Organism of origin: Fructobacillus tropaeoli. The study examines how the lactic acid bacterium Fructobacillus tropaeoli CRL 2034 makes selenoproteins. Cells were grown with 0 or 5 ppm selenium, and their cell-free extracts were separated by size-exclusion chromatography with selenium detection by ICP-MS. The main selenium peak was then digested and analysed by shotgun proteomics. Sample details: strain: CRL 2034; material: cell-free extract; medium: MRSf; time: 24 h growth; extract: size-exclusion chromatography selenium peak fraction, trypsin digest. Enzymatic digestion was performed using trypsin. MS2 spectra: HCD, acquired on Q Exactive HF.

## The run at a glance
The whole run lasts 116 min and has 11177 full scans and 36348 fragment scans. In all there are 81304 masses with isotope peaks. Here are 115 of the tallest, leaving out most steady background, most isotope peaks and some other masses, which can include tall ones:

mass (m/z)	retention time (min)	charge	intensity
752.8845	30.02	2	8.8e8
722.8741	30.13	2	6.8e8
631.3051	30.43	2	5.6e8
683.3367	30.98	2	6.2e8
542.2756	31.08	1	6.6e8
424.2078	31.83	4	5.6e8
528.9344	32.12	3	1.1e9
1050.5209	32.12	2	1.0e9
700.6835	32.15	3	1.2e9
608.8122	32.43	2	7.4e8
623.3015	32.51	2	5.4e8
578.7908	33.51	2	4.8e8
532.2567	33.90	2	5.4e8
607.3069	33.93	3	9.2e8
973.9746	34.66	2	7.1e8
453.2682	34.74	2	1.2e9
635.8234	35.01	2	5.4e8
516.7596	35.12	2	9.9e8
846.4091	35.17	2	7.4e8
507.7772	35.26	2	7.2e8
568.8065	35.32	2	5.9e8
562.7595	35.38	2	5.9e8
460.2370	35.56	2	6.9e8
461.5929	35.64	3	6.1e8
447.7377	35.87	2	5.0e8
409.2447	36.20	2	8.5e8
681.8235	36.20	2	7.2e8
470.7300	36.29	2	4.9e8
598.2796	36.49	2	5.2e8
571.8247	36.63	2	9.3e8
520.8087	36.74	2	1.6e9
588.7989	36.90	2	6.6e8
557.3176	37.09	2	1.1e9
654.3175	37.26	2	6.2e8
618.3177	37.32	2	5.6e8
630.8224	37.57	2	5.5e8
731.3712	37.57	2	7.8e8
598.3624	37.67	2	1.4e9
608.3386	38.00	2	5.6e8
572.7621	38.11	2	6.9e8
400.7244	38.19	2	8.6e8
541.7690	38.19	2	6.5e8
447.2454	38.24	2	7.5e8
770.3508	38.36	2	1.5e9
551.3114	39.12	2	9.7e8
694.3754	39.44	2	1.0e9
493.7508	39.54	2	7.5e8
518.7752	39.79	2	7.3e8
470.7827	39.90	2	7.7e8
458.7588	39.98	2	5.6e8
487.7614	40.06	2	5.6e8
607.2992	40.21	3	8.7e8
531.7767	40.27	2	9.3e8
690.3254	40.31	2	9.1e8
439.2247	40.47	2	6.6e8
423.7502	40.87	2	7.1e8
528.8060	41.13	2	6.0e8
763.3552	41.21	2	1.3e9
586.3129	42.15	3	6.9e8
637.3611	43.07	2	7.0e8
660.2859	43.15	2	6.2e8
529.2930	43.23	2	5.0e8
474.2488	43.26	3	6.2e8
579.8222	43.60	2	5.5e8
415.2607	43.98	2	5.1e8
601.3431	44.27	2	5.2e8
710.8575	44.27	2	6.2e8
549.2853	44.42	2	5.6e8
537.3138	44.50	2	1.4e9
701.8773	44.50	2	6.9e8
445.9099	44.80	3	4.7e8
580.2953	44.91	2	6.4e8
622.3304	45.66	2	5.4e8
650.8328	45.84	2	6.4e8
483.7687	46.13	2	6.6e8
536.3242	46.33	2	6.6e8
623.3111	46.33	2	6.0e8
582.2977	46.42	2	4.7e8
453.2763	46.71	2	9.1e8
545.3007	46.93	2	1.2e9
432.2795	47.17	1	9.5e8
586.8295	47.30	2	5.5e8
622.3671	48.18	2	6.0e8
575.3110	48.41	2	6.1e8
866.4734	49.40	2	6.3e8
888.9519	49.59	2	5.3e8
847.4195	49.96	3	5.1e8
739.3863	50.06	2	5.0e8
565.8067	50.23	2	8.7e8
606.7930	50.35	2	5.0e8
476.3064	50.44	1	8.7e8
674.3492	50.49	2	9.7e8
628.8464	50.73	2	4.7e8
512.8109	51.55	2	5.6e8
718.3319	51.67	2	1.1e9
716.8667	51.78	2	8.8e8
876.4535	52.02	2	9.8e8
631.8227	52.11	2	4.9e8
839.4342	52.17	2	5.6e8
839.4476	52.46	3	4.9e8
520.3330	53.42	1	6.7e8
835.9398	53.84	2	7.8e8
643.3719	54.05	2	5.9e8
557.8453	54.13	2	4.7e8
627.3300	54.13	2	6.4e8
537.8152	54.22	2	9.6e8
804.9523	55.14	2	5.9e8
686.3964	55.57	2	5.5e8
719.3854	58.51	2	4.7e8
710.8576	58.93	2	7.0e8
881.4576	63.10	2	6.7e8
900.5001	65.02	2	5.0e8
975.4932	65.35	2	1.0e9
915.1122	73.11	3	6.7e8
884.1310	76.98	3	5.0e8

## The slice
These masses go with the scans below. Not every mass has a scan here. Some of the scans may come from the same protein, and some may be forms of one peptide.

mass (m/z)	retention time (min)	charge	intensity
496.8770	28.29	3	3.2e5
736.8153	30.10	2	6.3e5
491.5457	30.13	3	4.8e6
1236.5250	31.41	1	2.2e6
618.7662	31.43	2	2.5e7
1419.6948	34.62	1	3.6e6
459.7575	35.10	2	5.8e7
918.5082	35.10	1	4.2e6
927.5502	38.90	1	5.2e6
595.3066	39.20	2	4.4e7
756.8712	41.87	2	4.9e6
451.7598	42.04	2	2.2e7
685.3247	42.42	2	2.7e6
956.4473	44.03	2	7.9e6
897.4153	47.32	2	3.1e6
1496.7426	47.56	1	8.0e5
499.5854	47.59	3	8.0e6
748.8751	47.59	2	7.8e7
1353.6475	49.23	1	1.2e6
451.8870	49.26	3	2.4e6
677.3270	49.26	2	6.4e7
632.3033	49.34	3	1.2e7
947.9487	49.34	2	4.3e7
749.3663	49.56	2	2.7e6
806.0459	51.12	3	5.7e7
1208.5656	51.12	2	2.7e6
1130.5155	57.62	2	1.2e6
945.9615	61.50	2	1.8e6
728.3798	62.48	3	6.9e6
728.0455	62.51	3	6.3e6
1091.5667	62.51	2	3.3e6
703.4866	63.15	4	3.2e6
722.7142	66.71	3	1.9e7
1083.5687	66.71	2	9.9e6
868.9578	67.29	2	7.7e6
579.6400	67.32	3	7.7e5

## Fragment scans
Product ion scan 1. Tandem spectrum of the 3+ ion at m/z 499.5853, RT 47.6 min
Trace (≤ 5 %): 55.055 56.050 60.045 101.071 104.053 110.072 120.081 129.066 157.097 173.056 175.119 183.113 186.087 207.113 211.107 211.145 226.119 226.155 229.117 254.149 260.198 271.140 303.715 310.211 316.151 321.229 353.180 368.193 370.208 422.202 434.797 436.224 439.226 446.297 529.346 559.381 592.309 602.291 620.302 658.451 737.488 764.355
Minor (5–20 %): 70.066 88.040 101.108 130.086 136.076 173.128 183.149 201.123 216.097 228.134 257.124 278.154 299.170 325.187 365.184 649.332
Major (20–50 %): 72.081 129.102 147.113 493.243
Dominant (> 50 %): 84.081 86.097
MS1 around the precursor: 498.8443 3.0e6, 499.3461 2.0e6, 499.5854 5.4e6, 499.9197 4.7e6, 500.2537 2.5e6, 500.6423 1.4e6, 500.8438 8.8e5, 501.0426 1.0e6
Peptide: LNAAYSLDGVGASMK [almost certain]
Fragment assignments: 60.045 S immonium, 72.081 V immonium, 84.081 K-NH3 immonium, 86.097 L/I immonium, 88.040 D immonium, 101.071 GA-CO internal, 101.108 K immonium, 104.053 M immonium, 129.066 GA internal, 129.102 y1-H2O, 130.086 y1-NH3, 136.076 Y immonium, 147.113 y1, 157.097 GV internal, 173.056 DG internal, 173.128 SL-CO internal, 183.113 SL-H2O internal, 186.087 NA internal, 201.123 SL internal, 211.107 b2-NH3, 216.097 GAS internal, 228.134 b2, 229.117 LD internal, 257.124 NAA internal, 278.154 y2, 299.170 b3, 316.151 SLD internal, 353.180 b4-NH3, 365.184 y3, 370.208 b4, 436.224 y4, 439.226 y9(2+), 493.243 y5, 592.309 y6, 602.291 b6-H2O, 620.302 b6, 649.332 y7, 764.355 y8
Apparently also in the isolation window: KPLVLSVLK (2+), giving 226.155 b2, 260.198 y2, 446.297 y4, 559.381 y5, 658.451 y6, 737.488 b7

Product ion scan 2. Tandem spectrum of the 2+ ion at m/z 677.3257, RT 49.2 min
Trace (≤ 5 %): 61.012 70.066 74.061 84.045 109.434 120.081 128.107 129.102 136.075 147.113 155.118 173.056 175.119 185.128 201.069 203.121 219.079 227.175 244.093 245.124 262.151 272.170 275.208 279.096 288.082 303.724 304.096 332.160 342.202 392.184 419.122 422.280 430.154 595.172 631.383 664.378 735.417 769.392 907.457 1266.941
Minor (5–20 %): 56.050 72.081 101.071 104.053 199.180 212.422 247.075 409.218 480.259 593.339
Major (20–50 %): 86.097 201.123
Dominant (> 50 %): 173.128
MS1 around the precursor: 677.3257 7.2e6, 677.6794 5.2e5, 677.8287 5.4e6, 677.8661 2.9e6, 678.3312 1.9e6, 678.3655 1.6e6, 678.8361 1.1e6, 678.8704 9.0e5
Peptide: TVMDGDAALAFSR [almost certain]
Fragment assignments: 72.081 V immonium, 74.061 a1, 86.097 L/I immonium, 104.053 M immonium, 120.081 F immonium, 173.056 DG internal, 173.128 a2, 175.119 y1, 185.128 AL internal, 201.123 b2, 219.079 MD-CO internal, 244.093 GDA internal, 245.124 y2-NH3, 247.075 MD internal, 262.151 y2, 288.082 DGD internal, 304.096 MDG internal, 332.160 b3, 409.218 y3, 419.122 MDGD internal, 480.259 y4, 593.339 y5, 664.378 y6, 735.417 y7, 907.457 y9

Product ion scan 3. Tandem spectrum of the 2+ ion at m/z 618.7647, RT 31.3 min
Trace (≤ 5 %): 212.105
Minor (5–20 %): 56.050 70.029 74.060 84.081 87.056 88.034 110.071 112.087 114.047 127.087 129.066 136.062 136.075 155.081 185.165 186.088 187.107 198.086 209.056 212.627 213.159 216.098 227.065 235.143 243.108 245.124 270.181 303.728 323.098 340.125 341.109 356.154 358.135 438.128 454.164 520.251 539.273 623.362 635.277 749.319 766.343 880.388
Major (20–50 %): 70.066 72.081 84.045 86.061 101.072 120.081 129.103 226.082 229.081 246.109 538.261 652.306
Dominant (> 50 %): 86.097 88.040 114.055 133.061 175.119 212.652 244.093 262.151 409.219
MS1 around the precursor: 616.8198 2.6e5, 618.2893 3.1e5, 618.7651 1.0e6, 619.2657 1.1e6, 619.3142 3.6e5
Peptide: [Acetyl]-ADQNNNEFSR [almost certain]
Fragment assignments: 84.045 E-H2O immonium, 86.061 a1, 87.056 N immonium, 88.040 D immonium, 101.072 Q immonium, 112.087 R-NH3 immonium, 114.055 b1, 120.081 F immonium, 175.119 y1, 229.081 b2, 245.124 y2-NH3, 262.151 y2, 358.135 DQN internal, 409.219 y3, 520.251 y4-H2O, 538.261 y4, 635.277 y5-NH3, 652.306 y5, 749.319 y6-NH3, 766.343 y6, 880.388 y7

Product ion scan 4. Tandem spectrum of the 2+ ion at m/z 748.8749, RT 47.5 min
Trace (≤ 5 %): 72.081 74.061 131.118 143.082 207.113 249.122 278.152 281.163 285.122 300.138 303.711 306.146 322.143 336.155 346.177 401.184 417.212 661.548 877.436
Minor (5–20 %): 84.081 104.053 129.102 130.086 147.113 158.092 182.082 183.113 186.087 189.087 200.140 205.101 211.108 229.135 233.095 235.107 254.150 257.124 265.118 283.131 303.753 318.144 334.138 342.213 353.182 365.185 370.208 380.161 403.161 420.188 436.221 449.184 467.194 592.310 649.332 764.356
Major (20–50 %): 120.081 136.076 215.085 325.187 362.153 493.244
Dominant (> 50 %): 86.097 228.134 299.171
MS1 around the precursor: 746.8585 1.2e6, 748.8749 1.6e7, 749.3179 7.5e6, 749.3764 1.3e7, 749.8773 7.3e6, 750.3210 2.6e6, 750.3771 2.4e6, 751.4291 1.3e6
The same neutral mass as scan 1, in a different charge state and at about the same time. The peaks in common include scan 1's y1, y2, y3, y4, y5, y6, y7 and y8.
Peptide: LNAAYSLDGVGASMK [almost certain]
Fragment assignments: 72.081 V immonium, 84.081 K-NH3 immonium, 86.097 L/I immonium, 104.053 M immonium, 129.102 y1-H2O, 130.086 y1-NH3, 136.076 Y immonium, 143.082 AA internal, 147.113 y1, 158.092 NA-CO internal, 186.087 NA internal, 200.140 a2, 207.113 AY-CO internal, 211.108 b2-NH3, 228.134 b2, 229.135 b2 iso1, 235.107 AY internal, 257.124 NAA internal, 278.152 y2, 281.163 b3-H2O, 299.171 b3, 306.146 AAY internal, 342.213 a4, 353.182 b4-NH3, 365.185 y3, 370.208 b4, 420.188 NAAY internal, 436.221 y4, 493.244 y5, 592.310 y6, 649.332 y7, 764.356 y8, 877.436 y9

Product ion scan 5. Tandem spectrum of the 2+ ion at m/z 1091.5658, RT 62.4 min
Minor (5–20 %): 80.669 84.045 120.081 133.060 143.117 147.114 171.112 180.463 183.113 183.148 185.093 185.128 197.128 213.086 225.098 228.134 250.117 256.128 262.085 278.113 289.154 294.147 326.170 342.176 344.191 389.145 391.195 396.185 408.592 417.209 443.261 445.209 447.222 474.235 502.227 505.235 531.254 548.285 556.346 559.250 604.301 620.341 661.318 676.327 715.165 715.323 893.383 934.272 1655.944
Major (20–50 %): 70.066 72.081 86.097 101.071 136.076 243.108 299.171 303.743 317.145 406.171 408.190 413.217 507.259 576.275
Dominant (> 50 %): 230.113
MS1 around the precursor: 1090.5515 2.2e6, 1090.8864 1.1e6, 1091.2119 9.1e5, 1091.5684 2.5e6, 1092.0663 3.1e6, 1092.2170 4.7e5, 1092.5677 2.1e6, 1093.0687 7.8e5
Peptide: AVQNYLNVPIDTYALVNM[Oxidation]K [almost certain]
Fragment assignments: 70.066 P immonium, 72.081 V immonium, 84.045 Q-NH3 immonium, 86.097 L/I immonium, 101.071 Q immonium, 136.076 Y immonium, 143.117 a2, 147.114 y1, 171.112 b2, 294.147 y2, 299.171 b3, 326.170 PID internal, 342.176 VQN internal, 344.191 y3-CH4SO, 391.195 NYL internal, 396.185 b4-NH3, 406.171 QNY internal, 408.190 y3, 413.217 b4, 443.261 y4-CH4SO, 474.235 LVNM[Oxidation] internal, 507.259 y4, 548.285 a5, 556.346 y5-CH4SO, 559.250 b5-NH3, 576.275 b5, 620.341 y5, 661.318 PIDTYA internal

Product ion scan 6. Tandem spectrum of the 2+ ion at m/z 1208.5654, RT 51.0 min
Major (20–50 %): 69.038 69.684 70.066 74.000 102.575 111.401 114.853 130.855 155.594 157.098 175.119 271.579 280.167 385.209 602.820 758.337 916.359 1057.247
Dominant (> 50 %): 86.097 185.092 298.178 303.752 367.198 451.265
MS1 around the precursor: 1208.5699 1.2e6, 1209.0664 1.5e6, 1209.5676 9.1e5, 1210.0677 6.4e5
Peptide: SPLSFQYSQATAHDYGPDLYR [highly likely]
Fragment assignments: 70.066 P immonium, 86.097 L/I immonium, 157.098 a2, 175.119 y1, 185.092 b2, 280.167 b3-H2O, 298.178 b3, 367.198 b4-H2O, 385.209 b4, 451.265 y3, 758.337 b14-H2O(2+)

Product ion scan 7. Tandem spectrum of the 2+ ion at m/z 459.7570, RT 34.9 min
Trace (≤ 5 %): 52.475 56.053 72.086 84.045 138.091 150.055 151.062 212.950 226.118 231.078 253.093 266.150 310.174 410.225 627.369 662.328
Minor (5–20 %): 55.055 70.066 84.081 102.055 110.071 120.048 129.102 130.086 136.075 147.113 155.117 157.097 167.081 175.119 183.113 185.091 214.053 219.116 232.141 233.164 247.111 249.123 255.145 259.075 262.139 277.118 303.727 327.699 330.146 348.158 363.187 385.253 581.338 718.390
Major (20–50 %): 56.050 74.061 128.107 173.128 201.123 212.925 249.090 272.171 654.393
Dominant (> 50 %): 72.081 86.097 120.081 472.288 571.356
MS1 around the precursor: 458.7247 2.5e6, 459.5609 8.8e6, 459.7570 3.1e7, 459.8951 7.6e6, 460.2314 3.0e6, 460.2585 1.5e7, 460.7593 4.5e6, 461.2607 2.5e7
Peptide: VTM[Oxidation]VSIPR [almost certain]
Fragment assignments: 70.066 P immonium, 72.081 V immonium, 74.061 T immonium, 86.097 L/I immonium, 173.128 a2, 175.119 y1, 183.113 b2-H2O, 201.123 b2, 219.116 M[Oxidation]V-CO internal, 231.078 TM[Oxidation]-H2O internal, 247.111 M[Oxidation]V internal, 249.090 TM[Oxidation] internal, 255.145 y2-NH3, 272.171 y2, 330.146 b3-H2O, 348.158 b3, 385.253 y3, 410.225 y7(2+), 472.288 y4, 571.356 y5, 654.393 y6-CH4SO, 718.390 y6

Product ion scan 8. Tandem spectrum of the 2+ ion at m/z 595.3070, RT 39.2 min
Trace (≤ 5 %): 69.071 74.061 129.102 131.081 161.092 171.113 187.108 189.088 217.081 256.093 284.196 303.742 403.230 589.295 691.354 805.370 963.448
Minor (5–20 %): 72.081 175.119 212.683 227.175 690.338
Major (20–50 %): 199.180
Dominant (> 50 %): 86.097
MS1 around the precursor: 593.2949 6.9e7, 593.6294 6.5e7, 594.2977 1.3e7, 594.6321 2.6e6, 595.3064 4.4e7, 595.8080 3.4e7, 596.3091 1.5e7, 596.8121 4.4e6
Peptide: ILGTDTGELDR [almost certain]
Fragment assignments: 74.061 T immonium, 86.097 L/I immonium, 171.113 LG internal, 175.119 y1, 189.088 TD-CO internal, 199.180 a2, 217.081 TD internal, 227.175 b2, 284.196 b3, 403.230 y3, 589.295 y5, 690.338 y6, 805.370 y7, 963.448 y9

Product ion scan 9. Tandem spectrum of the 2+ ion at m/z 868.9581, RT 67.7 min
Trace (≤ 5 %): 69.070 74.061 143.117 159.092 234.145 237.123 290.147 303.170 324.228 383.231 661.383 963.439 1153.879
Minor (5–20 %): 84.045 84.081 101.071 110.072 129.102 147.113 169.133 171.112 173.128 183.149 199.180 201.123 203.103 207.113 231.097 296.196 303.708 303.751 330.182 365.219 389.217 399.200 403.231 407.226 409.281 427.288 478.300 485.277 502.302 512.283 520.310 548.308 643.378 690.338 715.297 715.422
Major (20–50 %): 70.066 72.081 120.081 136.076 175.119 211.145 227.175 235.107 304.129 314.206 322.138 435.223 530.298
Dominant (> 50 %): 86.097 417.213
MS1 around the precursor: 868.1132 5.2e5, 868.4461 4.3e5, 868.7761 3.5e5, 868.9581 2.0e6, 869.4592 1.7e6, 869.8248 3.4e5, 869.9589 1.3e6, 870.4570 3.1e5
Against scan 8, this peptide measures about 547.30 Da heavier. Shared peaks include that scan's y1, y3, y6 and y9.
Peptide: SFSILILGTDTGELDR [almost certain]
Fragment assignments: 74.061 T immonium, 84.045 E-H2O immonium, 86.097 L/I immonium, 120.081 F immonium, 143.117 LG-CO internal, 171.112 LG internal, 173.128 SI-CO internal, 175.119 y1, 199.180 IL-CO internal, 201.123 SI internal, 207.113 a2, 227.175 IL internal, 235.107 b2, 290.147 y2, 296.196 SIL-H2O internal, 304.129 b3-H2O, 314.206 SIL internal, 322.138 b3, 403.231 y3, 407.226 a4, 417.213 b4-H2O, 427.288 SILI internal, 435.223 b4, 520.310 a5, 530.298 b5-H2O, 548.308 b5, 643.378 b6-H2O, 661.383 b6, 690.338 y6, 963.439 y9

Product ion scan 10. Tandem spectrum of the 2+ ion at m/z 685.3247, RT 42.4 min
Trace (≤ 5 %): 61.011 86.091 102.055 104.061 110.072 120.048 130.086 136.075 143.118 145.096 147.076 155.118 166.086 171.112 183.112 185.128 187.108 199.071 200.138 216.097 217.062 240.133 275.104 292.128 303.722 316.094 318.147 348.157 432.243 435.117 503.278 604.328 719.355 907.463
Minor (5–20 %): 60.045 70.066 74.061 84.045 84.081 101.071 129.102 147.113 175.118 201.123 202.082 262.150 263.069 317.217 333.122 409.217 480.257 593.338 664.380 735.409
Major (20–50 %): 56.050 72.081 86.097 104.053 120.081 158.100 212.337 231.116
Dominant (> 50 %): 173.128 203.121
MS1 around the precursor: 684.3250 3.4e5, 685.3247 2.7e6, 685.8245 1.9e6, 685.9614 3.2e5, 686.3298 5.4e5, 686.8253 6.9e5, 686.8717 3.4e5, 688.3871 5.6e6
Against scan 2, this peptide measures about 16.00 Da heavier. The peaks in common include that scan's y1, y2, y3, y4, y5, y6, y7 and y9. Shifted by that mass: scan 2's b3 to 348.157.
Peptide: TVM[Oxidation]DGDAALAFSR [almost certain]
Fragment assignments: 60.045 S immonium, 72.081 V immonium, 74.061 a1, 86.097 L/I immonium, 104.053 M immonium, 120.081 F immonium, 173.128 a2, 175.118 y1, 183.112 b2-H2O, 185.128 AL internal, 201.123 b2, 262.150 y2, 263.069 M[Oxidation]D internal, 348.157 b3, 409.217 y3, 435.117 M[Oxidation]DGD internal, 480.257 y4, 593.338 y5, 664.380 y6, 735.409 y7, 907.463 y9

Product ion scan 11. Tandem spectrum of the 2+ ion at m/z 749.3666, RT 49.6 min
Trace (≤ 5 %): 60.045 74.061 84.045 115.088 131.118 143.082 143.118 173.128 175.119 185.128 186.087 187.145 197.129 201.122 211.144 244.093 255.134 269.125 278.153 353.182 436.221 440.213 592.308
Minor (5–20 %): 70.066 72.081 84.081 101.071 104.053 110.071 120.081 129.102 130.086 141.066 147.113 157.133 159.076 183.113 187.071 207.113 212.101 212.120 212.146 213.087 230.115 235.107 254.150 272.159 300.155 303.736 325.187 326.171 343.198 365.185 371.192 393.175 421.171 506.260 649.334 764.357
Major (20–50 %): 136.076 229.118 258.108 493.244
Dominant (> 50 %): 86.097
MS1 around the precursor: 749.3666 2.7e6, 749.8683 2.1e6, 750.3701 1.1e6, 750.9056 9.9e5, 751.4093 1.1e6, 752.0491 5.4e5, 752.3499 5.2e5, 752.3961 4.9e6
Relative to scan 4, the neutral mass is about 0.98 Da heavier. Shared peaks include scan 4's y1, y2, y3, y4, y5, y6, y7 and y8. Moved by the same mass: that scan's b2 to 229.118, b3 to 300.155, b4 to 371.192.
Peptide: LN[Deamidated]AAYSLDGVGASMK [almost certain]
Fragment assignments: 60.045 S immonium, 72.081 V immonium, 84.081 K-NH3 immonium, 86.097 L/I immonium, 104.053 M immonium, 115.088 AA-CO internal, 129.102 y1-H2O, 130.086 y1-NH3, 136.076 Y immonium, 141.066 AS-H2O internal, 143.082 AA internal, 147.113 y1, 159.076 AS internal, 187.071 N[Deamidated]A internal, 201.122 a2, 207.113 AY-CO internal, 229.118 b2, 235.107 AY internal, 258.108 N[Deamidated]AA internal, 272.159 a3, 278.153 y2, 300.155 b3, 343.198 a4, 353.182 b4-H2O, 365.185 y3, 371.192 b4, 393.175 AAYS internal, 421.171 N[Deamidated]AAY internal, 436.221 y4, 493.244 y5, 592.308 y6, 649.334 y7, 764.357 y8

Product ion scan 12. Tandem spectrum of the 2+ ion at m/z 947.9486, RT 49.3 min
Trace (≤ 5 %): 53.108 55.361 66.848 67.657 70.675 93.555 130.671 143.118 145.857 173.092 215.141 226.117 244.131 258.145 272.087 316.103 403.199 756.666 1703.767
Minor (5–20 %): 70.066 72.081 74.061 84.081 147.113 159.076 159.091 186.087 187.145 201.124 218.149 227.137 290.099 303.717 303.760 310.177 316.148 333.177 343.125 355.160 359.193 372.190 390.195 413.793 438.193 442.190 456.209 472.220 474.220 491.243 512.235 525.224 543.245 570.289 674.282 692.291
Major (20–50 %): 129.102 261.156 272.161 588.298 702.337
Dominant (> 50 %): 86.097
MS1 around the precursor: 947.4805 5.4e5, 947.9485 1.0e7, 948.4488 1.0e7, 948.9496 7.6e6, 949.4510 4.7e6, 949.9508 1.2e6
Peptide: TGLSDSMMVATVNPTENK [almost certain]
Fragment assignments: 70.066 P immonium, 72.081 V immonium, 74.061 a1, 84.081 K-NH3 immonium, 86.097 L/I immonium, 129.102 y1-H2O, 147.113 y1, 159.076 b2, 173.092 AT internal, 201.124 LS internal, 244.131 y2-NH3, 258.145 GLS internal, 261.156 y2, 272.087 SDS-H2O internal, 272.161 b3, 290.099 SDS internal, 316.148 LSD internal, 359.193 b4, 372.190 y3-H2O, 390.195 y3, 403.199 MVAT internal, 442.190 NPTE internal, 456.209 b5-H2O, 474.220 b5, 491.243 y4, 543.245 b6-H2O, 570.289 y5-H2O, 588.298 y5, 674.282 b7-H2O, 692.291 b7, 702.337 y6

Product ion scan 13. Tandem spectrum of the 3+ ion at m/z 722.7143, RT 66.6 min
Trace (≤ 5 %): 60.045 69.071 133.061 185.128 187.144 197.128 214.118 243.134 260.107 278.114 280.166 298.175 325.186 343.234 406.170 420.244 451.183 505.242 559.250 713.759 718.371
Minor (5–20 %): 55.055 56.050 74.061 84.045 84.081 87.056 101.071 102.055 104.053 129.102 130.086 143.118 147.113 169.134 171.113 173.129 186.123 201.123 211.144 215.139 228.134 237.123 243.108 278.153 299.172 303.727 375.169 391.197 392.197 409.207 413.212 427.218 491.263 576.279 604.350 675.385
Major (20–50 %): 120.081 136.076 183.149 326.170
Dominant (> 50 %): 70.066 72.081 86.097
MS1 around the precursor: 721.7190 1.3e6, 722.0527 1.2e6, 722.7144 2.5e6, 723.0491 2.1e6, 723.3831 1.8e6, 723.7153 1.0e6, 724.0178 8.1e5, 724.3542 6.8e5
Relative to scan 5, this peptide measures about 16.00 Da lighter. Recurring here: that scan's b2, b3, b4, b5 and y1. Shifted by that mass: scan 5's y2 to 278.153, y3 to 392.197, y4 to 491.263, y5 to 604.350.
Peptide: AVQNYLNVPIDTYALVNMK [almost certain]
Fragment assignments: 70.066 P immonium, 72.081 V immonium, 74.061 y1(2+), 84.045 Q-NH3 immonium, 84.081 K-NH3 immonium, 86.097 L/I immonium, 87.056 N immonium, 101.071 Q immonium, 104.053 M immonium, 129.102 y1-H2O, 130.086 y1-NH3, 136.076 Y immonium, 143.118 a2, 147.113 y1, 169.134 VP-CO internal, 171.113 b2, 183.149 PI-CO internal, 185.128 AL internal, 186.123 NV-CO internal, 197.128 VP internal, 211.144 PI internal, 214.118 NV internal, 228.134 VQ internal, 243.108 QN internal, 278.114 NY internal, 278.153 y2, 299.172 b3, 326.170 PID internal, 375.169 y3-NH3, 391.197 NYL internal, 392.197 y3, 406.170 QNY internal, 413.212 b4, 427.218 PIDT internal, 451.183 DTYA internal, 491.263 y4, 505.242 VQNY internal, 559.250 b5-NH3, 576.279 b5, 604.350 y5, 675.385 y6

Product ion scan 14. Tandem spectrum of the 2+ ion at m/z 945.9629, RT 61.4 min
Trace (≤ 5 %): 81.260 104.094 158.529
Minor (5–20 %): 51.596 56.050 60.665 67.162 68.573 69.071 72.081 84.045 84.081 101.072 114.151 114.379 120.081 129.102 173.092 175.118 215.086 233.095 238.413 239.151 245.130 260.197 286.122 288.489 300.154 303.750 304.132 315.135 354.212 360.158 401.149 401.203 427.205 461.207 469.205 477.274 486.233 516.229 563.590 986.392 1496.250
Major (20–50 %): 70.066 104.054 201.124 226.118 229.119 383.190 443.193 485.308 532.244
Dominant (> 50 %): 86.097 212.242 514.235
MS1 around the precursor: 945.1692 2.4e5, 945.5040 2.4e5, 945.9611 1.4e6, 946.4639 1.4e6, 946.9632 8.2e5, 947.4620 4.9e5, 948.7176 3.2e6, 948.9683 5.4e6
Peptide: DIMTAIPGDEDTFPQKL [highly likely]
Fragment assignments: 70.066 P immonium, 84.045 E-H2O immonium, 84.081 K-NH3 immonium, 86.097 L/I immonium, 101.072 Q immonium, 104.054 M immonium, 120.081 F immonium, 173.092 TA internal, 201.124 a2, 215.086 MT-H2O internal, 226.118 PQ internal, 229.119 b2, 233.095 MT internal, 245.130 IM internal, 260.197 y2, 286.122 MTA-H2O internal, 304.132 MTA internal, 354.212 PQK internal, 360.158 b3, 383.190 IPGD internal, 443.193 b4-H2O, 461.207 b4, 485.308 y4, 514.235 b5-H2O, 532.244 b5

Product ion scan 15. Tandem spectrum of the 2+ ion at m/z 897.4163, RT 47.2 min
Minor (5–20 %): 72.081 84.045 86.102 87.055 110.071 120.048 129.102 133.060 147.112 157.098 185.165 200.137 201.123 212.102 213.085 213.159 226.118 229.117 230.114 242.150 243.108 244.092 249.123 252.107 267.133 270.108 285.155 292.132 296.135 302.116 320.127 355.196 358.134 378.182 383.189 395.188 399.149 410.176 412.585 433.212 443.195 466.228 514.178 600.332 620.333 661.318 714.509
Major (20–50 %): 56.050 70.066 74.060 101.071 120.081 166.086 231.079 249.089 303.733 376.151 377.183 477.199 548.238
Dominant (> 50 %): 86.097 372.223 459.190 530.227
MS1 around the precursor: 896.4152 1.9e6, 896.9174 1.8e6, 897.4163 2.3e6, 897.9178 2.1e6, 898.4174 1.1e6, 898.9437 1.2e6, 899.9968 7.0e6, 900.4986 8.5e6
Peptide: DIM[Oxidation]TAIPGDEDTFPQK [almost certain]
Fragment assignments: 70.066 P immonium, 74.060 T immonium, 84.045 E-H2O immonium, 86.097 L/I immonium, 101.071 Q immonium, 120.081 F immonium, 129.102 y1-H2O, 147.112 y1, 201.123 a2, 226.118 PQ internal, 229.117 b2, 231.079 M[Oxidation]T-H2O internal, 249.089 M[Oxidation]T internal, 249.123 TF internal, 270.108 PGD internal, 302.116 M[Oxidation]TA-H2O internal, 320.127 M[Oxidation]TA internal, 355.196 y3-NH3, 372.223 y3, 376.151 b3, 383.189 IPGD internal, 399.149 PGDE internal, 433.212 IM[Oxidation]TA internal, 459.190 b4-H2O, 477.199 b4, 514.178 PGDED internal, 530.227 b5-H2O, 548.238 b5, 620.333 y5, 661.318 b6

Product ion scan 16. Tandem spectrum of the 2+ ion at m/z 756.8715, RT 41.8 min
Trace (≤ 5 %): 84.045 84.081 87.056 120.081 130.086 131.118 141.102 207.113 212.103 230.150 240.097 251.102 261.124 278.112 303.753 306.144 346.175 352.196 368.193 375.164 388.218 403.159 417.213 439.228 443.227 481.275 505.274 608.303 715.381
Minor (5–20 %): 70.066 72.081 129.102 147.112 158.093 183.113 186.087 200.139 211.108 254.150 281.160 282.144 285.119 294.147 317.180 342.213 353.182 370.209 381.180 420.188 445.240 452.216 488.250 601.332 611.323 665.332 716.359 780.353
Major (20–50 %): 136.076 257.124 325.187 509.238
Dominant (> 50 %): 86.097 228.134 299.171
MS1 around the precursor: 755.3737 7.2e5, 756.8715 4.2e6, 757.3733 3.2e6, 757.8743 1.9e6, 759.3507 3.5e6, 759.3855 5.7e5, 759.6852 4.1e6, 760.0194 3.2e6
Against scan 4, the neutral mass is about 15.99 Da heavier. The peaks in common include scan 4's b2, b3, b4 and y1. Shifted by that mass: scan 4's y2 to 294.147, y3 to 381.180, y4 to 452.216, y5 to 509.238, y6 to 608.303.
Peptide: LNAAYSLDGVGASM[Oxidation]K [almost certain]
Fragment assignments: 72.081 V immonium, 84.081 K-NH3 immonium, 86.097 L/I immonium, 87.056 N immonium, 129.102 y1-H2O, 130.086 y1-NH3, 136.076 Y immonium, 147.112 y1, 158.093 NA-CO internal, 186.087 NA internal, 200.139 a2, 211.108 b2-NH3, 228.134 b2, 230.150 y2-CH4SO, 251.102 YS internal, 257.124 NAA internal, 281.160 b3-H2O, 282.144 b3-NH3, 294.147 y2, 299.171 b3, 306.144 AAY internal, 317.180 y3-CH4SO, 342.213 a4, 352.196 b4-H2O, 353.182 b4-NH3, 370.209 b4, 381.180 y3, 388.218 y4-CH4SO, 420.188 NAAY internal, 445.240 y5-CH4SO, 452.216 y4, 509.238 y5, 601.332 y7-CH4SO, 608.303 y6, 665.332 y7, 715.381 b7-H2O, 716.359 b7-NH3, 780.353 y8

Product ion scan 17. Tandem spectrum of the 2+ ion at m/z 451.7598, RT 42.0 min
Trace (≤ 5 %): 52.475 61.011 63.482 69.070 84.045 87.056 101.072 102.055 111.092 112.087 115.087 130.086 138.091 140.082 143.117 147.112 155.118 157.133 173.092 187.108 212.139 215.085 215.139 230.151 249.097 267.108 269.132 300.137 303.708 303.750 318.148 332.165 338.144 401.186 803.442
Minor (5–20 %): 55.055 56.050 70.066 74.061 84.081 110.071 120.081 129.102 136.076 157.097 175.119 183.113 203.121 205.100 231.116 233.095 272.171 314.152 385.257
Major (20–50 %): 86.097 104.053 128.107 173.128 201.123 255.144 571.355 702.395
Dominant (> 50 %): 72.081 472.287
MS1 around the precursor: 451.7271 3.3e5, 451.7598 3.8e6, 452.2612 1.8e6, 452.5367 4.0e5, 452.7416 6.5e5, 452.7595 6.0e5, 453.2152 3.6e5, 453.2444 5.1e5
Relative to scan 7, the neutral mass is about 15.99 Da lighter. The peaks in common include that scan's b2, y1, y2, y3, y4 and y5. Shifted by that mass: that scan's b3 to 332.165, y6 to 702.395.
Peptide: VTMVSIPR [almost certain]
Fragment assignments: 70.066 P immonium, 72.081 V immonium, 74.061 T immonium, 86.097 L/I immonium, 104.053 M immonium, 112.087 R-NH3 immonium, 173.128 a2, 175.119 y1, 183.113 b2-H2O, 187.108 VS internal, 201.123 b2, 203.121 MV-CO internal, 205.100 TM-CO internal, 215.085 TM-H2O internal, 231.116 MV internal, 233.095 TM internal, 255.144 y2-NH3, 272.171 y2, 300.137 MVS-H2O internal, 314.152 b3-H2O, 318.148 MVS internal, 332.165 b3, 385.257 y3, 472.287 y4, 571.355 y5, 702.395 y6, 803.442 y7

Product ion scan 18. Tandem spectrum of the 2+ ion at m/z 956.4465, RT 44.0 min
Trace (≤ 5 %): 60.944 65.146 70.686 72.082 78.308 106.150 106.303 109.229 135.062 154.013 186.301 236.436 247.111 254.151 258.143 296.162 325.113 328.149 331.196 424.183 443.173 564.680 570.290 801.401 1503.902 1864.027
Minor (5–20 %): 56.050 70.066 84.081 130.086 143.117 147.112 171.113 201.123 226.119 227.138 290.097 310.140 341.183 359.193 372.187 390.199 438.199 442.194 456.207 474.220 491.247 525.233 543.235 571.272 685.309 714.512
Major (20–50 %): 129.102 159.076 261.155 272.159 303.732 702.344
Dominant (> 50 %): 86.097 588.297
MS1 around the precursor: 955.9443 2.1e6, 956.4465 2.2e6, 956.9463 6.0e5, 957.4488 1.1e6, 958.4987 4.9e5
Peptide: TGLSDSMM[Oxidation]VATVNPTENK selected as M+1 [more likely than not]; TGLSDSM[Oxidation]MVATVNPTENK selected as M+1 [less likely]
Same sequence; the site is what is uncertain.
Fragment assignments (first sequence): 70.066 P immonium, 72.082 V immonium, 84.081 K-NH3 immonium, 86.097 L/I immonium, 129.102 y1-H2O, 130.086 y1-NH3, 143.117 GL-CO internal, 147.112 y1, 159.076 b2, 171.113 GL internal, 201.123 LS internal, 247.111 M[Oxidation]V internal, 254.151 b3-H2O, 258.143 GLS internal, 261.155 y2, 272.159 b3, 290.097 SDS internal, 310.140 PTE-H2O internal, 328.149 PTE internal, 331.196 a4, 341.183 b4-H2O, 359.193 b4, 372.187 y3-H2O, 390.199 y3, 442.194 NPTE internal, 456.207 b5-H2O, 474.220 b5, 491.247 y4, 543.235 b6-H2O, 570.290 y5-H2O, 571.272 y5-NH3, 588.297 y5, 685.309 y6-NH3, 702.344 y6, 801.401 y7

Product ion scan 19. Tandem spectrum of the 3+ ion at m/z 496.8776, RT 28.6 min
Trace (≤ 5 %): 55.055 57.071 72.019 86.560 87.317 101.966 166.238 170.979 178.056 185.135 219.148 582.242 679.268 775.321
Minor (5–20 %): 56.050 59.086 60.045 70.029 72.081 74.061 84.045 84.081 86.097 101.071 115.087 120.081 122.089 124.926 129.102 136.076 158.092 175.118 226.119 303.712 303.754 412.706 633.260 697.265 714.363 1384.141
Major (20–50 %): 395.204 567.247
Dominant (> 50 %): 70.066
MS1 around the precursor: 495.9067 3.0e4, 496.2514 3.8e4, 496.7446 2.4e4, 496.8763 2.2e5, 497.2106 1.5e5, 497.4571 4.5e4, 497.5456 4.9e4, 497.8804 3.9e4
Peptide: M[Oxidation]RYDDPQGDYGR [highly likely]
Fragment assignments: 70.066 P immonium, 84.045 Q-NH3 immonium, 101.071 Q immonium, 136.076 Y immonium, 158.092 y1-NH3, 175.118 y1, 226.119 PQ internal, 395.204 y3, 567.247 y5, 582.242 b4, 633.260 b5-CH4SO, 697.265 b5

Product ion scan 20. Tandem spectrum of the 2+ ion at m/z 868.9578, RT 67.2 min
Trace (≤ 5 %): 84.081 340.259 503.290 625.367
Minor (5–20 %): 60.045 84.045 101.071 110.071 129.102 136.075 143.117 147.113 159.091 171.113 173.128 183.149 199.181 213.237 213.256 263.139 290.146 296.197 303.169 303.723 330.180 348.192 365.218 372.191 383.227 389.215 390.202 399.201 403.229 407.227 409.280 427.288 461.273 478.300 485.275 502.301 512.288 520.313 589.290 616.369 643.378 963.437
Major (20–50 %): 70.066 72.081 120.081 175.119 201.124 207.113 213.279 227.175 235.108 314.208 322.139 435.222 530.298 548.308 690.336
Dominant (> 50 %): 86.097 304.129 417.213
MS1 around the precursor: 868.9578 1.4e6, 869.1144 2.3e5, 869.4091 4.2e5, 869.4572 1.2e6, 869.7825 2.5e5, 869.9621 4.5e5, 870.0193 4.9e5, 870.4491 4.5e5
Same precursor as scan 9 and at about the same time. Recurring here: scan 9's b3, b4, b5, y1, y2, y3, y6 and y9.
Peptide: SFSILILGTDTGELDR [almost certain]
Fragment assignments: 60.045 a1, 84.045 E-H2O immonium, 86.097 L/I immonium, 120.081 F immonium, 143.117 LG-CO internal, 171.113 LG internal, 173.128 SI-CO internal, 175.119 y1, 199.181 IL-CO internal, 201.124 SI internal, 207.113 a2, 227.175 IL internal, 235.108 b2, 290.146 y2, 296.197 SIL-H2O internal, 304.129 b3-H2O, 314.208 SIL internal, 322.139 b3, 330.180 FSI-H2O internal, 340.259 ILI internal, 348.192 FSI internal, 403.229 y3, 407.227 a4, 417.213 b4-H2O, 427.288 SILI internal, 435.222 b4, 461.273 FSIL internal, 520.313 a5, 530.298 b5-H2O, 548.308 b5, 589.290 y5, 643.378 b6-H2O, 690.336 y6, 963.437 y9

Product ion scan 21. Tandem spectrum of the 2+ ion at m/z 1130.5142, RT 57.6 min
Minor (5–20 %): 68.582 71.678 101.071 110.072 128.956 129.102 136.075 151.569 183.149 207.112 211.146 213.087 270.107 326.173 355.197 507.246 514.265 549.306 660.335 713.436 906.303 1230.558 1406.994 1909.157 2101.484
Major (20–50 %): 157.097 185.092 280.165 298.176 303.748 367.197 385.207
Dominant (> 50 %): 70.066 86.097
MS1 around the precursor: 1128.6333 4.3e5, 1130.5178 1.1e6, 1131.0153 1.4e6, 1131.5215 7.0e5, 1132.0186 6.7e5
Against scan 6, the neutral mass is about 156.10 Da lighter. Shared peaks include scan 6's b2, b3 and b4.
Peptide: SPLSFQYSQATAHDYGPDLY [highly likely]
Fragment assignments: 70.066 P immonium, 86.097 L/I immonium, 101.071 Q immonium, 110.072 H immonium, 136.075 Y immonium, 157.097 a2, 183.149 PL-CO internal, 185.092 b2, 211.146 PL internal, 213.087 PD internal, 270.107 GPD internal, 280.165 b3-H2O, 298.176 b3, 326.173 PDL internal, 367.197 b4-H2O, 385.207 b4, 507.246 y4, 514.265 b5-H2O, 660.335 b6

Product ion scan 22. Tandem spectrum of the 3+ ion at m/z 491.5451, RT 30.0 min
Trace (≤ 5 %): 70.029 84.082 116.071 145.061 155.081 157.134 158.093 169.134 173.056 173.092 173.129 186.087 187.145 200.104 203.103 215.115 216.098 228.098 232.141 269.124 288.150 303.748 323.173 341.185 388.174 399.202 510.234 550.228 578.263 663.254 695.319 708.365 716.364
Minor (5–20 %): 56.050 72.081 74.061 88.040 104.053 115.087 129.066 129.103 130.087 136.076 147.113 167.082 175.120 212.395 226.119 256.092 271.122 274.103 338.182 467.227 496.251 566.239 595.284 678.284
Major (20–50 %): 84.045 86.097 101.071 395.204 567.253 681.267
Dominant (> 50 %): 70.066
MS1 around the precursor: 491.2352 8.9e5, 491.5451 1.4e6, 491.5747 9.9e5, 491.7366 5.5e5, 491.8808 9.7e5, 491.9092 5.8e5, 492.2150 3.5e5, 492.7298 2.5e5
Relative to scan 19, the neutral mass is about 16.00 Da lighter. Shared peaks include scan 19's y1, y3 and y5. Shifted by that mass: that scan's b4 to 566.239, b5 to 681.267.
Peptide: MRYDDPQGDYGR [almost certain]
Fragment assignments: 70.066 P immonium, 84.045 Q-NH3 immonium, 88.040 D immonium, 101.071 Q immonium, 104.053 M immonium, 136.076 Y immonium, 145.061 GD-CO internal, 158.093 y1-NH3, 173.056 GD internal, 175.120 y1, 186.087 QG internal, 215.115 y2-NH3, 226.119 PQ internal, 232.141 y2, 271.122 b2-NH3, 288.150 b2, 388.174 y7-NH3(2+), 395.204 y3, 510.234 y4, 550.228 y5-NH3, 566.239 b4, 567.253 y5, 663.254 b5-H2O, 678.284 y6-NH3, 681.267 b5, 695.319 y6

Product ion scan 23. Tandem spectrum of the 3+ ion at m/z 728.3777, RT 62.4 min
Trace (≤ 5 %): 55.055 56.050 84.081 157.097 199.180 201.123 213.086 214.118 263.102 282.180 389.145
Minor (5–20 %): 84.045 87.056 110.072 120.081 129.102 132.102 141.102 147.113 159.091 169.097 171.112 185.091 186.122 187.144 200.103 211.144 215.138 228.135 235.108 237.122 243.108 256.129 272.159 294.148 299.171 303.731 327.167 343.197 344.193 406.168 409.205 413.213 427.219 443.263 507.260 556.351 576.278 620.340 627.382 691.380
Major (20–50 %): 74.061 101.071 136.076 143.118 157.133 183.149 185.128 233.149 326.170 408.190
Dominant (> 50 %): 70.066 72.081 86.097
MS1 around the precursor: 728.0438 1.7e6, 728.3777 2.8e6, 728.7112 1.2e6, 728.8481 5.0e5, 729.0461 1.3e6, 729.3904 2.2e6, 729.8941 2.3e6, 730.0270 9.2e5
Peptide: AVQNYLNVPIDTYALVNM[Oxidation]K selected as M+1 [highly likely]; AVQNYLN[Deamidated]VPIDTYALVNM[Oxidation]K [less likely]
A deamidated peptide is hard to tell from a heavier isotope of the unmodified one.
Fragment assignments (first sequence): 70.066 P immonium, 72.081 V immonium, 74.061 y1(2+), 84.045 Q-NH3 immonium, 84.081 K-NH3 immonium, 86.097 L/I immonium, 87.056 N immonium, 101.071 Q immonium, 129.102 y1-H2O, 136.076 Y immonium, 143.118 a2, 147.113 y1, 157.133 AL-CO internal, 171.112 b2, 183.149 PI-CO internal, 185.128 AL internal, 186.122 NV-CO internal, 211.144 PI internal, 214.118 NV internal, 228.135 VQ internal, 235.108 YA internal, 243.108 QN internal, 294.148 y2, 299.171 b3, 326.170 PID internal, 344.193 y3-CH4SO, 406.168 QNY internal, 408.190 y3, 413.213 b4, 427.219 PIDT internal, 443.263 y4-CH4SO, 507.260 y4, 576.278 b5, 620.340 y5, 627.382 y6-CH4SO, 691.380 y6

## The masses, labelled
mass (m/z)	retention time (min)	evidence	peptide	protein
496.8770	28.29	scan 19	M[Oxidation]RYDDPQGDYGR	LytR-Cps2A-Psr (LCP) family (Peptidoglyca n teichoic acid transferase) (Cps2a) (A0A3F3H9F5)
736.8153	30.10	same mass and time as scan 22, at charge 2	MRYDDPQGDYGR	LytR-Cps2A-Psr (LCP) family (Peptidoglyca n teichoic acid transferase) (Cps2a) (A0A3F3H9F5)
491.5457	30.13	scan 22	MRYDDPQGDYGR	LytR-Cps2A-Psr (LCP) family (Peptidoglyca n teichoic acid transferase) (Cps2a) (A0A3F3H9F5)
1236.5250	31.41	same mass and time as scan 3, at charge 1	[Acetyl]-ADQNNNEFSR	LytR-Cps2A-Psr (LCP) family (Peptidoglyca n teichoic acid transferase) (Cps2a) (A0A3F3H9F5)
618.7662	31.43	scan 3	[Acetyl]-ADQNNNEFSR	LytR-Cps2A-Psr (LCP) family (Peptidoglyca n teichoic acid transferase) (Cps2a) (A0A3F3H9F5)
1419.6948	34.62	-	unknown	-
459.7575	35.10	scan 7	VTM[Oxidation]VSIPR	LytR-Cps2A-Psr (LCP) family (Peptidoglyca n teichoic acid transferase) (Cps2a) (A0A3F3H9F5)
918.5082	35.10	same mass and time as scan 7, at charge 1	VTM[Oxidation]VSIPR	LytR-Cps2A-Psr (LCP) family (Peptidoglyca n teichoic acid transferase) (Cps2a) (A0A3F3H9F5)
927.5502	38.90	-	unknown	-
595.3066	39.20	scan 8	ILGTDTGELDR	LytR-Cps2A-Psr (LCP) family (Peptidoglyca n teichoic acid transferase) (Cps2a) (A0A3F3H9F5)
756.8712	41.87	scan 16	LNAAYSLDGVGASM[Oxidation]K	LytR-Cps2A-Psr (LCP) family (Peptidoglyca n teichoic acid transferase) (Cps2a) (A0A3F3H9F5)
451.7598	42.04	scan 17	VTMVSIPR	LytR-Cps2A-Psr (LCP) family (Peptidoglyca n teichoic acid transferase) (Cps2a) (A0A3F3H9F5)
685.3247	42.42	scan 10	TVM[Oxidation]DGDAALAFSR	LytR-Cps2A-Psr (LCP) family (Peptidoglyca n teichoic acid transferase) (Cps2a) (A0A3F3H9F5)
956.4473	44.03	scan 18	TGLSDSMM[Oxidation]VATVNPTENK selected as M+1 (site uncertain)	LytR-Cps2A-Psr (LCP) family (Peptidoglyca n teichoic acid transferase) (Cps2a) (A0A3F3H9F5)
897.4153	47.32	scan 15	DIM[Oxidation]TAIPGDEDTFPQK	LytR-Cps2A-Psr (LCP) family (Peptidoglyca n teichoic acid transferase) (Cps2a) (A0A3F3H9F5)
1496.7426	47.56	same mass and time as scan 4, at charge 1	LNAAYSLDGVGASMK	LytR-Cps2A-Psr (LCP) family (Peptidoglyca n teichoic acid transferase) (Cps2a) (A0A3F3H9F5)
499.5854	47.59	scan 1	LNAAYSLDGVGASMK	LytR-Cps2A-Psr (LCP) family (Peptidoglyca n teichoic acid transferase) (Cps2a) (A0A3F3H9F5)
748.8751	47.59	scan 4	LNAAYSLDGVGASMK	LytR-Cps2A-Psr (LCP) family (Peptidoglyca n teichoic acid transferase) (Cps2a) (A0A3F3H9F5)
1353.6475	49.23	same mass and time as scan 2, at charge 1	TVMDGDAALAFSR	LytR-Cps2A-Psr (LCP) family (Peptidoglyca n teichoic acid transferase) (Cps2a) (A0A3F3H9F5)
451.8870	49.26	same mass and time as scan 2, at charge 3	TVMDGDAALAFSR	LytR-Cps2A-Psr (LCP) family (Peptidoglyca n teichoic acid transferase) (Cps2a) (A0A3F3H9F5)
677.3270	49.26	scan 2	TVMDGDAALAFSR	LytR-Cps2A-Psr (LCP) family (Peptidoglyca n teichoic acid transferase) (Cps2a) (A0A3F3H9F5)
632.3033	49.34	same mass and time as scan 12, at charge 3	TGLSDSMMVATVNPTENK	LytR-Cps2A-Psr (LCP) family (Peptidoglyca n teichoic acid transferase) (Cps2a) (A0A3F3H9F5)
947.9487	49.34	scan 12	TGLSDSMMVATVNPTENK	LytR-Cps2A-Psr (LCP) family (Peptidoglyca n teichoic acid transferase) (Cps2a) (A0A3F3H9F5)
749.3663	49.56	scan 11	LN[Deamidated]AAYSLDGVGASMK	LytR-Cps2A-Psr (LCP) family (Peptidoglyca n teichoic acid transferase) (Cps2a) (A0A3F3H9F5)
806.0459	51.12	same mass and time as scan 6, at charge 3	SPLSFQYSQATAHDYGPDLYR	LytR-Cps2A-Psr (LCP) family (Peptidoglyca n teichoic acid transferase) (Cps2a) (A0A3F3H9F5)
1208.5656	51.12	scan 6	SPLSFQYSQATAHDYGPDLYR	LytR-Cps2A-Psr (LCP) family (Peptidoglyca n teichoic acid transferase) (Cps2a) (A0A3F3H9F5)
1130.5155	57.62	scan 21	SPLSFQYSQATAHDYGPDLY	LytR-Cps2A-Psr (LCP) family (Peptidoglyca n teichoic acid transferase) (Cps2a) (A0A3F3H9F5)
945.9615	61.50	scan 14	DIMTAIPGDEDTFPQKL	LytR-Cps2A-Psr (LCP) family (Peptidoglyca n teichoic acid transferase) (Cps2a) (A0A3F3H9F5)
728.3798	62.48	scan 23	AVQNYLNVPIDTYALVNM[Oxidation]K selected as M+1	LytR-Cps2A-Psr (LCP) family (Peptidoglyca n teichoic acid transferase) (Cps2a) (A0A3F3H9F5)
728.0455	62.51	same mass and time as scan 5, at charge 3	AVQNYLNVPIDTYALVNM[Oxidation]K	LytR-Cps2A-Psr (LCP) family (Peptidoglyca n teichoic acid transferase) (Cps2a) (A0A3F3H9F5)
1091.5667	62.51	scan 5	AVQNYLNVPIDTYALVNM[Oxidation]K	LytR-Cps2A-Psr (LCP) family (Peptidoglyca n teichoic acid transferase) (Cps2a) (A0A3F3H9F5)
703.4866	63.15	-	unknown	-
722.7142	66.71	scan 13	AVQNYLNVPIDTYALVNMK	LytR-Cps2A-Psr (LCP) family (Peptidoglyca n teichoic acid transferase) (Cps2a) (A0A3F3H9F5)
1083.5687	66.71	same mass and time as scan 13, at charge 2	AVQNYLNVPIDTYALVNMK	LytR-Cps2A-Psr (LCP) family (Peptidoglyca n teichoic acid transferase) (Cps2a) (A0A3F3H9F5)
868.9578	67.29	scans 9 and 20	SFSILILGTDTGELDR	LytR-Cps2A-Psr (LCP) family (Peptidoglyca n teichoic acid transferase) (Cps2a) (A0A3F3H9F5)
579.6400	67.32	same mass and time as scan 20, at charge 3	SFSILILGTDTGELDR	LytR-Cps2A-Psr (LCP) family (Peptidoglyca n teichoic acid transferase) (Cps2a) (A0A3F3H9F5)

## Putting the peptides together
- Scans 1, 2, 3, 4, 5, 6, 7, 8, 9, 10, 11, 12, 13, 14, 15, 16, 17, 18, 19, 20, 21, 22 and 23: 13 peptides of LytR-Cps2A-Psr (LCP) family (Peptidoglyca n teichoic acid transferase) (Cps2a) (FTRO_0041500, A0A3F3H9F5). These scans cover residues 2-11, 82-97, 100-175, 191-211 and 234-258 of its 387 residues.